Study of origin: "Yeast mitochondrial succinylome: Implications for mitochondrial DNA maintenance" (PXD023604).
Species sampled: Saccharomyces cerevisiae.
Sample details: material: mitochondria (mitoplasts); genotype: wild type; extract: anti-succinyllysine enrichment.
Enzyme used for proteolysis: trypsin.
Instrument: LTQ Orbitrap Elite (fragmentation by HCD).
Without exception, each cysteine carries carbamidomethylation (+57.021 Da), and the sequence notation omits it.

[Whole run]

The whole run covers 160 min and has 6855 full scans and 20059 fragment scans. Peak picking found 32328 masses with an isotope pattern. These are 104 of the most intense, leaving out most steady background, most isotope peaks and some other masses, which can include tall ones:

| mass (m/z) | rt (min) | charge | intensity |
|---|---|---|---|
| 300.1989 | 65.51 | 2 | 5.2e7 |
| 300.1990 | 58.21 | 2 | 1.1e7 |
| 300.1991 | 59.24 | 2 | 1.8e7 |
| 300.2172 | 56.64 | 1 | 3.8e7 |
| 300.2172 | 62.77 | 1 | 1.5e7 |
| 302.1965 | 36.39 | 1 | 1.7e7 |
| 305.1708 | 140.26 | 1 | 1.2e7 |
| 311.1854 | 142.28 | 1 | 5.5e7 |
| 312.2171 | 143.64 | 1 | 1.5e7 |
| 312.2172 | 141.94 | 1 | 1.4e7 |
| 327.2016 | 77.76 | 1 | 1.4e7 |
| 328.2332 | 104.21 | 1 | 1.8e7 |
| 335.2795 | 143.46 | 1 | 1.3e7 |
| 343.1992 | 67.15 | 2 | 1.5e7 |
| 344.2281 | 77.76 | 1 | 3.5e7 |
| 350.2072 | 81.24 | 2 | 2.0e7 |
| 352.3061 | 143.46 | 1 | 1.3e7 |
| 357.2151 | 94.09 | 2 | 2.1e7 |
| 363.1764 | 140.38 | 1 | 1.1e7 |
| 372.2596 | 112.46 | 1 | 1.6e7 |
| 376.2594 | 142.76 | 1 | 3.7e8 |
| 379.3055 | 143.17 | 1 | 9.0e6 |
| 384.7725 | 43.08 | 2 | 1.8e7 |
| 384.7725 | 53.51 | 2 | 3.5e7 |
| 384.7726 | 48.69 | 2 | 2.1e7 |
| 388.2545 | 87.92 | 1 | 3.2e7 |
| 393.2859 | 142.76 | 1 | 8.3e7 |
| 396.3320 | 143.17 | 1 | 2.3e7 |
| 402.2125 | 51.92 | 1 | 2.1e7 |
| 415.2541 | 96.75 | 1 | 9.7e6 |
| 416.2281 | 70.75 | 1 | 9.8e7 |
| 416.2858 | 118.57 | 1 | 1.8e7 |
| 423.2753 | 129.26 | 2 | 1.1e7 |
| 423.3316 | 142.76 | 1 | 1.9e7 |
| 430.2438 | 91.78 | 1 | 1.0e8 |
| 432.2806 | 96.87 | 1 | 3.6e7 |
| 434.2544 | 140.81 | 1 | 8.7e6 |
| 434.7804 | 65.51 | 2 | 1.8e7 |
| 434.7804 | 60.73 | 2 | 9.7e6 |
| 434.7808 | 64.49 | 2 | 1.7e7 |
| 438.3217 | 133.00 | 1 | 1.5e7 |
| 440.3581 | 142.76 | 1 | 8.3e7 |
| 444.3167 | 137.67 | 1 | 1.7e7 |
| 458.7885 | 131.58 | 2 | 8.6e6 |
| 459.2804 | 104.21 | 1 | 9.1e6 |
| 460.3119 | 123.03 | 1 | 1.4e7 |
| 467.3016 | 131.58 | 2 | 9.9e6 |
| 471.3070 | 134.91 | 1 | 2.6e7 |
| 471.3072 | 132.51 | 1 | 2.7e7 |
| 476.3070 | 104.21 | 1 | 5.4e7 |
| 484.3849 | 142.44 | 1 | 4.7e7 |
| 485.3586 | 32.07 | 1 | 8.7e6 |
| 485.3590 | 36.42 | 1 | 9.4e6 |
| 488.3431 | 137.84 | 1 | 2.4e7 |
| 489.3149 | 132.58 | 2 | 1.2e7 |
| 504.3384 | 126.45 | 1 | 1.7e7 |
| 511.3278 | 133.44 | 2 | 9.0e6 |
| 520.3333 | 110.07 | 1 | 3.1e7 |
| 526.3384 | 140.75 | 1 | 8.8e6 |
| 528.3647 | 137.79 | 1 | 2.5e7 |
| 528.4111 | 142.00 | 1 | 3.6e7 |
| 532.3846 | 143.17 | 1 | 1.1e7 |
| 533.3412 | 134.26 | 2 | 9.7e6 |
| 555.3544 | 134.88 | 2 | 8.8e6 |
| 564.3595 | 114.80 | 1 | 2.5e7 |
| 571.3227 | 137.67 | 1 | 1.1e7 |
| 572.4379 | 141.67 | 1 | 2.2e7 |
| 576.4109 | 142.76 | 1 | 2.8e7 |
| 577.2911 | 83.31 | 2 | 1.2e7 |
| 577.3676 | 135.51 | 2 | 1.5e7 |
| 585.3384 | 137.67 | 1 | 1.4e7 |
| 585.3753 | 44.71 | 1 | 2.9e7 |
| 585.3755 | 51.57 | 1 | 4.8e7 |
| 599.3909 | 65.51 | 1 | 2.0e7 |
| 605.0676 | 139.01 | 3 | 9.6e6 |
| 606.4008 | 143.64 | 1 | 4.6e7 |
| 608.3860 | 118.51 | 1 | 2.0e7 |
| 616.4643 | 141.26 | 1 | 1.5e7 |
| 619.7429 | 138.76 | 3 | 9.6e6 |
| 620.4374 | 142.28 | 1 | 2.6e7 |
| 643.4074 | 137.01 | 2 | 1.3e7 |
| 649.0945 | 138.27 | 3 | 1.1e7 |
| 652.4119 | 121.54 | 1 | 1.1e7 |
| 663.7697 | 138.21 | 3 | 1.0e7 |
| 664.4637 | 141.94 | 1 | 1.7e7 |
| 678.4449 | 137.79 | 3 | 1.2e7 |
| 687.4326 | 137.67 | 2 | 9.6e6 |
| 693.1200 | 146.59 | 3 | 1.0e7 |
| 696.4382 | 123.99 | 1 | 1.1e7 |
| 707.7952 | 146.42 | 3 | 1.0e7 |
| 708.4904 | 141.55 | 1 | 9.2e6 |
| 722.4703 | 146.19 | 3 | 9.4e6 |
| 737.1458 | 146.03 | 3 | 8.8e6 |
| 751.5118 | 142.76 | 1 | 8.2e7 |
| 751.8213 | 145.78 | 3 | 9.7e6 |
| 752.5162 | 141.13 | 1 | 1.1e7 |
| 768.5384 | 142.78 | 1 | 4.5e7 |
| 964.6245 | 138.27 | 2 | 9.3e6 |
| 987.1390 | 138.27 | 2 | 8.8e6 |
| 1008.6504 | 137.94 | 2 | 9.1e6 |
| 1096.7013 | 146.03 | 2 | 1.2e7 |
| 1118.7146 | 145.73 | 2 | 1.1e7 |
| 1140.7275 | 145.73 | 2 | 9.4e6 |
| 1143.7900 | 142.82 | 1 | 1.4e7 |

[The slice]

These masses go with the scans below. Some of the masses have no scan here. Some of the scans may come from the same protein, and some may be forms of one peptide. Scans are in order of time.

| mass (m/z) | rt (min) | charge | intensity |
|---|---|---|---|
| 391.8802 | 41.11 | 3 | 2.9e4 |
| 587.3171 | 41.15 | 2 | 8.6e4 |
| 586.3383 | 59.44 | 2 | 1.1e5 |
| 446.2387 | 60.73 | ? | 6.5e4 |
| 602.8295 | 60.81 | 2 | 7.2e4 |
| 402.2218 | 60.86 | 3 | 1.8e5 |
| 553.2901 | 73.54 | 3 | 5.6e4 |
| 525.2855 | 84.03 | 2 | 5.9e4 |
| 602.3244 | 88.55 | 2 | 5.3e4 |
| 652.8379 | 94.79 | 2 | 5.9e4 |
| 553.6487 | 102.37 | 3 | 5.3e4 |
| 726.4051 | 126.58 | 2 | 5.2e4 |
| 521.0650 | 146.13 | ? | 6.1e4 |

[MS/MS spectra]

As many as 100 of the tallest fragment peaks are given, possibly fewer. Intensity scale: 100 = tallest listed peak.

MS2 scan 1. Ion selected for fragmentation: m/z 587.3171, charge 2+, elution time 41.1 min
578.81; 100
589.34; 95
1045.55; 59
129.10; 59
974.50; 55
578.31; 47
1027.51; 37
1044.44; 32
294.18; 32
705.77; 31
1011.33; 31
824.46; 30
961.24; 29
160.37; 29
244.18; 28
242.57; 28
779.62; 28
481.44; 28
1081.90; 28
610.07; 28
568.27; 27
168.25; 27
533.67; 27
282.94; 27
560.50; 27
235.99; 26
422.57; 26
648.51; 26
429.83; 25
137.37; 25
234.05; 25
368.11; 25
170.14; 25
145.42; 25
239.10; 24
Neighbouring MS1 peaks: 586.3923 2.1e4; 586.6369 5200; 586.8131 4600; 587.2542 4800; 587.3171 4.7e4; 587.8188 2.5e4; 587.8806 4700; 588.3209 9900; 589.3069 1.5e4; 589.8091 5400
What each peak is:
y1-H2O: 129.10
y2: 294.18
b5-NH3: 568.27
prec-H2O^2: 578.31
prec-NH3^2: 578.81
y5: 589.34
y8: 974.50
b9: 1027.51
y9: 1045.55
Proposed sequence: KAEQQPPTFK
Estimated confidence: good, 90%
Runners-up: none in contention

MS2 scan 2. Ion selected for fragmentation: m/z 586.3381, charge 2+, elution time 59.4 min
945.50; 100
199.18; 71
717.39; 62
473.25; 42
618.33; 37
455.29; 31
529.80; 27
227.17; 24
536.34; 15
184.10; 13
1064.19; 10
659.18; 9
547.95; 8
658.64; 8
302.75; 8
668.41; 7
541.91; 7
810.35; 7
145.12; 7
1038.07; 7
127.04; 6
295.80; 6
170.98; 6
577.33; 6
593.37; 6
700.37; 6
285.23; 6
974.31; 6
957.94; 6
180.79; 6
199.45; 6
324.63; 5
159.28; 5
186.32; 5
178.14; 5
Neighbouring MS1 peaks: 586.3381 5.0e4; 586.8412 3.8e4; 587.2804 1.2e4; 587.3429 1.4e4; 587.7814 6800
What each peak is:
a2: 199.18
b2: 227.17
b3: 455.29
y7^2: 473.25
y8^2: 529.80
prec-H2O^2: 577.33
y5: 618.33
y6-NH3: 700.37
y6: 717.39
y7: 945.50
Proposed sequence: LIK[Succinyl]VNQQTK
Estimated confidence: firm, 99%
Runners-up: none in contention

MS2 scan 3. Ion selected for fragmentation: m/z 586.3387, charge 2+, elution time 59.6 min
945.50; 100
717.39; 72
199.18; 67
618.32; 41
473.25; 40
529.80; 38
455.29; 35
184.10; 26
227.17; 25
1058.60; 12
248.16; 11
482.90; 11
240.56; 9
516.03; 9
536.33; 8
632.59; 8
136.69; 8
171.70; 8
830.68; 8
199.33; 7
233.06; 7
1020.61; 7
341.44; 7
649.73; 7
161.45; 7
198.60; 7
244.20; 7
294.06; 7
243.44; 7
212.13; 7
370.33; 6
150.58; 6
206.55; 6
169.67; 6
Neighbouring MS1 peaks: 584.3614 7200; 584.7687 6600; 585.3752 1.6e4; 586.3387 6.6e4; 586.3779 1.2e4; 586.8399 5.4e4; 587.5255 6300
The same precursor as scan 2 and at about the same time. The peaks in common include scan 2's b2, b3, y5, y6, y7, y7^2 and y8^2.
What each peak is:
a2: 199.18
b2: 227.17
y2: 248.16
b3: 455.29
y7^2: 473.25
y8^2: 529.80
y5: 618.32
y6: 717.39
y7: 945.50
y8: 1058.60
Proposed sequence: LIK[Succinyl]VNQQTK
Estimated confidence: firm, 99%
Runners-up: none in contention

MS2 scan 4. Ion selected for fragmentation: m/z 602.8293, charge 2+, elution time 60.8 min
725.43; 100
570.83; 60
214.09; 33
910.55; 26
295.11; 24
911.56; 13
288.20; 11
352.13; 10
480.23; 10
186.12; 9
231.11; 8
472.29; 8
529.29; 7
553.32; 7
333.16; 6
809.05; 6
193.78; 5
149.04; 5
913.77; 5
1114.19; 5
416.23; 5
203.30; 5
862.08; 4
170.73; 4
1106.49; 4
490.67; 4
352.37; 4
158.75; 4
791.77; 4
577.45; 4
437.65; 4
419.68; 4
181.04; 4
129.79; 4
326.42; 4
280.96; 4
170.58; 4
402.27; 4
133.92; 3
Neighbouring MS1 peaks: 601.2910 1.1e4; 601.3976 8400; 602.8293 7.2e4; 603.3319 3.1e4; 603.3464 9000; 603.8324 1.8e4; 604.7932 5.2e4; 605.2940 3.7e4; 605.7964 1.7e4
What each peak is:
GK internal: 186.12
b2-CH4SO: 231.11
b2: 295.11
M[Oxidation]GK internal: 333.16
b3: 352.13
b4-CH4SO: 416.23
y4: 472.29
b4: 480.23
y10^2: 529.29
prec-CH4SO^2: 570.83
y7: 725.43
y9: 910.55
Proposed sequence: FM[Oxidation]GKPGVLSPR
Estimated confidence: firm, 99%
Runners-up: none in contention

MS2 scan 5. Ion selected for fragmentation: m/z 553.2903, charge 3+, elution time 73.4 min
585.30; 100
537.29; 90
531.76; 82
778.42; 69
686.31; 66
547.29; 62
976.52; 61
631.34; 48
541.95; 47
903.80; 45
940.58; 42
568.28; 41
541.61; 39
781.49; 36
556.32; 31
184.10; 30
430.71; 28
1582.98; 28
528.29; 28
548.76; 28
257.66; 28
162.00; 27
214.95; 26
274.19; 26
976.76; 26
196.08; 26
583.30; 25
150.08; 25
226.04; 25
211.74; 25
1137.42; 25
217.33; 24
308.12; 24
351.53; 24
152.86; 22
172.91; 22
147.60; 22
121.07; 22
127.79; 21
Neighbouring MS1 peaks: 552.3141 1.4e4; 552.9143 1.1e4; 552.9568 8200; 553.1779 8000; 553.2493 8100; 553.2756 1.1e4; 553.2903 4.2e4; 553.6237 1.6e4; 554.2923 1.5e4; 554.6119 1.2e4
What each peak is:
y2: 274.19
y8-H2O^2: 528.29
y8^2: 537.29
prec-H2O^3: 547.29
b5-NH3: 568.28
b5: 585.30
y4: 631.34
y5: 778.42
y7: 976.52
Proposed sequence: KAEQQPPTFK[Succinyl]EVR
Estimated confidence: good, 90%
Runners-up: none in contention

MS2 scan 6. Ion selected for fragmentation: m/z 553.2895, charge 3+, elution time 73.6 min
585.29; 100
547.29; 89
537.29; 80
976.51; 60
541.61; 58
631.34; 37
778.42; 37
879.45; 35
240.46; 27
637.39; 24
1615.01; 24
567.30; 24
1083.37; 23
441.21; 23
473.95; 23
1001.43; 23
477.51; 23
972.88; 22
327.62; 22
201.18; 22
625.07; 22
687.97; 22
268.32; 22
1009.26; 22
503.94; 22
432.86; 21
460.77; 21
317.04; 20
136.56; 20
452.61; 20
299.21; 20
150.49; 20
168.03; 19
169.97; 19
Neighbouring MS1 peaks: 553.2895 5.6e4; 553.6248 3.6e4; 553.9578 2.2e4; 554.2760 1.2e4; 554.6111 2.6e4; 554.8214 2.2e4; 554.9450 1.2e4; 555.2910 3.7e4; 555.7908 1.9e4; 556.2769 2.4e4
Same precursor as scan 5 and at about the same time. The peaks in common include scan 5's b5, y4, y5, y7 and y8^2.
What each peak is:
y8^2: 537.29
prec-H2O^3: 547.29
b5: 585.29
y4: 631.34
y5: 778.42
y6: 879.45
y7: 976.51
Proposed sequence: KAEQQPPTFK[Succinyl]EVR
Estimated confidence: good, 90%
Runners-up: none in contention

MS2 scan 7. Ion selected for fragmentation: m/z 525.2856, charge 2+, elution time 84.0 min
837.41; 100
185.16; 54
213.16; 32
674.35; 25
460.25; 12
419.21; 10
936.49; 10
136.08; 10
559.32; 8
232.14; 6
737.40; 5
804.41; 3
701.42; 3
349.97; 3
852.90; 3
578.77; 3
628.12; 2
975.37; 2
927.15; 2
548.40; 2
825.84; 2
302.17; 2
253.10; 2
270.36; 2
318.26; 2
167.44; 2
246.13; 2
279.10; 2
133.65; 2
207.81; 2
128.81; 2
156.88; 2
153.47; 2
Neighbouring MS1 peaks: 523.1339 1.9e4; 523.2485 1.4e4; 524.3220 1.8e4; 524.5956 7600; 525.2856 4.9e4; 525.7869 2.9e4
What each peak is:
imm Y: 136.08
a2: 185.16
b2: 213.16
y2: 232.14
YD internal: 279.10
y6^2: 419.21
y3: 460.25
y4: 559.32
y5: 674.35
y6: 837.41
y7: 936.49
Proposed sequence: LVYDVK[Succinyl]GR
Estimated confidence: firm, 99%
Runners-up: none in contention

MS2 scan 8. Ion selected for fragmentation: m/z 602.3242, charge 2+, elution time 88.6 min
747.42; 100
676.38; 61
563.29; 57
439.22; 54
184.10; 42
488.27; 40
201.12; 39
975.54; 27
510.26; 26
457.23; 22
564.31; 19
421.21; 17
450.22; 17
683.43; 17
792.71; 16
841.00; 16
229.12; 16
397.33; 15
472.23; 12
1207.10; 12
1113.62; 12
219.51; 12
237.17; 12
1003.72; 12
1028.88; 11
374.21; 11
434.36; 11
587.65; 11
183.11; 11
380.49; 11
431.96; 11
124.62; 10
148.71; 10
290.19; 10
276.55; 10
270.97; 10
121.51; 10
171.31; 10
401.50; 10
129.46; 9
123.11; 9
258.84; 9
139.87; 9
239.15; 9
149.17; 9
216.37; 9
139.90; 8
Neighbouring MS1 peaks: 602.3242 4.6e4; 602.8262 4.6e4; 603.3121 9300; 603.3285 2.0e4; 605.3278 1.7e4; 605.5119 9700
What each peak is:
a2: 201.12
b2: 229.12
y6^2: 374.21
b3-H2O: 439.22
y3: 450.22
b3: 457.23
y7^2: 488.27
b4-H2O: 510.26
y4: 563.29
y5: 676.38
y6-CH4SO: 683.43
y6: 747.42
y7: 975.54
Proposed sequence: EVK[Succinyl]AILM[Oxidation]QR
Estimated confidence: firm, 99%
Runners-up: none in contention

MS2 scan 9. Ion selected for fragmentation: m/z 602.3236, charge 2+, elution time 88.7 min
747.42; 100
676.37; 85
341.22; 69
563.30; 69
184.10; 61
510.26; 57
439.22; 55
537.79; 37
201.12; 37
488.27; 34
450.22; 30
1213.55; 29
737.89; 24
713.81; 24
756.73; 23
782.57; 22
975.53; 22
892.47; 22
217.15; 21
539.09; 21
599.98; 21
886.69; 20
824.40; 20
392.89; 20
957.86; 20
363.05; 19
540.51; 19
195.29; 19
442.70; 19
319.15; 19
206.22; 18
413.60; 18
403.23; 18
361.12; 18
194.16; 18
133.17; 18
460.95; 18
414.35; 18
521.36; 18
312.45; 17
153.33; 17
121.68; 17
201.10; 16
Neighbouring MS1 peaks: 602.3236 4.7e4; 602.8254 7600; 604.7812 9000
The same precursor as scan 8 and at about the same time. Shared peaks include that scan's y3, y4, y5, y6, y7 and y7^2.
What each peak is:
a2: 201.12
b3-H2O: 439.22
y3: 450.22
y7^2: 488.27
b4-H2O: 510.26
y4: 563.30
y5: 676.37
y6: 747.42
y7: 975.53
Proposed sequence: EVK[Succinyl]AILM[Oxidation]QR
Estimated confidence: firm, 99%
Runners-up: none in contention

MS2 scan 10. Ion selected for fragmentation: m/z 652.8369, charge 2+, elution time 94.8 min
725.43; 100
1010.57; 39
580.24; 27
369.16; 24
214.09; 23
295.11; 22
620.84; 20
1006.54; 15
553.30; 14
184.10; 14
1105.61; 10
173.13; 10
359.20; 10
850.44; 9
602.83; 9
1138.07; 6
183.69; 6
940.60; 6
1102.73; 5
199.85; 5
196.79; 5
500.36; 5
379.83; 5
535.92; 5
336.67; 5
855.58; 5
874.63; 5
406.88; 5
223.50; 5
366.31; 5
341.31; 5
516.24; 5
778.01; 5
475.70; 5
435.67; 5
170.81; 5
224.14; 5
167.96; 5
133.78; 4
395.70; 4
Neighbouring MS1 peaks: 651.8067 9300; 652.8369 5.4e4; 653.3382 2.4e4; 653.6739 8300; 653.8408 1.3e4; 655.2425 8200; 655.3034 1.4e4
Compared with scan 4, this peptide measures about 100.02 Da heavier. Shared peaks include that scan's b2 and y7. Shifted by that mass: that scan's b4 to 580.24, y9 to 1010.57.
What each peak is:
b2: 295.11
y3: 359.20
b4: 580.24
prec-CH4SO^2: 620.84
y7: 725.43
y9: 1010.57
Proposed sequence: FM[Oxidation]GK[Succinyl]PGVLSPR
Estimated confidence: good, 90%
Runners-up: none in contention

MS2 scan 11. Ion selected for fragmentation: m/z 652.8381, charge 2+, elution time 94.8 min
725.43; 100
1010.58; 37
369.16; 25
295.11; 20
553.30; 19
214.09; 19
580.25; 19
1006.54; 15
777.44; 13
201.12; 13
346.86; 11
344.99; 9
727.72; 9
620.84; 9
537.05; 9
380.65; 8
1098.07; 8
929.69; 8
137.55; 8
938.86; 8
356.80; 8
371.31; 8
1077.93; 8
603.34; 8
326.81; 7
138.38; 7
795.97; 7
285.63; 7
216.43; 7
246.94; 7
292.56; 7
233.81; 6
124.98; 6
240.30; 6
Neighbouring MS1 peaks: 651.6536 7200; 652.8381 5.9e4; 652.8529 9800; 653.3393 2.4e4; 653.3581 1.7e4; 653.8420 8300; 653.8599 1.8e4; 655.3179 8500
Same precursor as scan 10 and at about the same time. Shared peaks include scan 10's b2, b4, y7 and y9.
What each peak is:
b2: 295.11
b4: 580.25
y7: 725.43
y9: 1010.58
Proposed sequence: FM[Oxidation]GK[Succinyl]PGVLSPR
Estimated confidence: tentative, 60%
Runners-up: none in contention

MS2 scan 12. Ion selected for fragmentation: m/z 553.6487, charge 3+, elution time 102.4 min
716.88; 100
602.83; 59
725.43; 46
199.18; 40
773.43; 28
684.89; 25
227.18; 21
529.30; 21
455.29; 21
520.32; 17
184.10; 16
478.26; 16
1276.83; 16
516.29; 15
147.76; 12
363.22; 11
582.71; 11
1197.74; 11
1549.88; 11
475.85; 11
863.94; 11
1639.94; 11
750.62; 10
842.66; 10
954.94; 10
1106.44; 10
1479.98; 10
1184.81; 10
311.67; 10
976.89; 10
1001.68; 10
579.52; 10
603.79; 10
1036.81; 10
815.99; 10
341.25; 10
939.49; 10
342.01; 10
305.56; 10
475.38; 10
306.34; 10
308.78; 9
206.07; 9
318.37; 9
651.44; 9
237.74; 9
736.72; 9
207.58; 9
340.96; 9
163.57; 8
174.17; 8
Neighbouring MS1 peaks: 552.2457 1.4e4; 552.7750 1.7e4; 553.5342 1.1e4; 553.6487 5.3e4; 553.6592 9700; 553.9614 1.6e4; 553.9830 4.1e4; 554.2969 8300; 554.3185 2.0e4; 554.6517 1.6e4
What each peak is:
a2: 199.18
b2: 227.18
y7^2: 363.22
b3: 455.29
y12^3: 478.26
b8^2: 516.29
y10^2: 529.30
y11^2: 602.83
y12^2: 716.88
y7: 725.43
y13^2: 773.43
Proposed sequence: LLK[Succinyl]FM[Oxidation]GKPGVLSPR
Estimated confidence: good, 90%
Runners-up: none in contention

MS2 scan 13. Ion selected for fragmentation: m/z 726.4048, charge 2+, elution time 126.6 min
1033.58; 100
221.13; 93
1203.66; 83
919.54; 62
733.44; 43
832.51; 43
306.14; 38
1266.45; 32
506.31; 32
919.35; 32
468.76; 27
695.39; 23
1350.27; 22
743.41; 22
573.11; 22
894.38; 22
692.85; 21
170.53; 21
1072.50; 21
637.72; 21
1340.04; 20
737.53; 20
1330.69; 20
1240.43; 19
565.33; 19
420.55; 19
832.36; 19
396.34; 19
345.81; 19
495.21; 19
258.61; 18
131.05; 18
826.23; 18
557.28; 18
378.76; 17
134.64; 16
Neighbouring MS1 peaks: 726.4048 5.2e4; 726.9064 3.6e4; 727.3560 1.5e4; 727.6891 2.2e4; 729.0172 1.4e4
What each peak is:
a2: 221.13
b3: 306.14
y4: 506.31
y10-NH3^2: 565.33
y6: 733.44
y7: 832.51
y8: 919.54
y9: 1033.58
y11: 1203.66
Proposed sequence: TFGLNSVQVALFR
Estimated confidence: firm, 99%
Runners-up: none in contention

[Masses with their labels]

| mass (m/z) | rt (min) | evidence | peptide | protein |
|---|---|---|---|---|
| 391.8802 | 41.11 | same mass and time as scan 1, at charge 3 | KAEQQPPTFK | CYC3 |
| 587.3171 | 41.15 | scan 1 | KAEQQPPTFK | CYC3 |
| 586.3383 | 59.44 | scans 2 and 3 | LIK[Succinyl]VNQQTK | MBA1 |
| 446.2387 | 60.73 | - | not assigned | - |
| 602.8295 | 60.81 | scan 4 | FM[Oxidation]GKPGVLSPR | CYC3 |
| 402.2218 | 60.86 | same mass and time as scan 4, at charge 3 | FM[Oxidation]GKPGVLSPR | CYC3 |
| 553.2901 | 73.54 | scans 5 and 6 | KAEQQPPTFK[Succinyl]EVR | CYC3 |
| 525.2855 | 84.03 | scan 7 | LVYDVK[Succinyl]GR | RPS4B |
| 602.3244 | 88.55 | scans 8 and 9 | EVK[Succinyl]AILM[Oxidation]QR | RPS4B |
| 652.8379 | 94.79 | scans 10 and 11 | FM[Oxidation]GK[Succinyl]PGVLSPR | CYC3 |
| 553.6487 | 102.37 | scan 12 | LLK[Succinyl]FM[Oxidation]GKPGVLSPR | CYC3 |
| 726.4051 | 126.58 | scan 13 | TFGLNSVQVALFR | MBA1 |
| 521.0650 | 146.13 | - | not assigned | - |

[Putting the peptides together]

- Scans 1, 4, 5, 6, 10 and 12: 4 peptides of Holocytochrome-c synthase (CYC3, P06182). These scans cover residues 156-169 and 203-215 of its 269 residues. Scan 11 may belong here too.
- Scans 2, 3 and 13: 2 peptides of Inner membrane mitoribosome receptor MBA1, mitochondrial (MBA1, P38300). These scans cover residues 91-103 and 204-212 of its 278 residues.
- Scans 7, 8 and 9: 2 peptides of Small ribosomal subunit protein eS4B (RPS4B, P0CX36). These scans cover residues 60-68 and 101-108 of its 261 residues.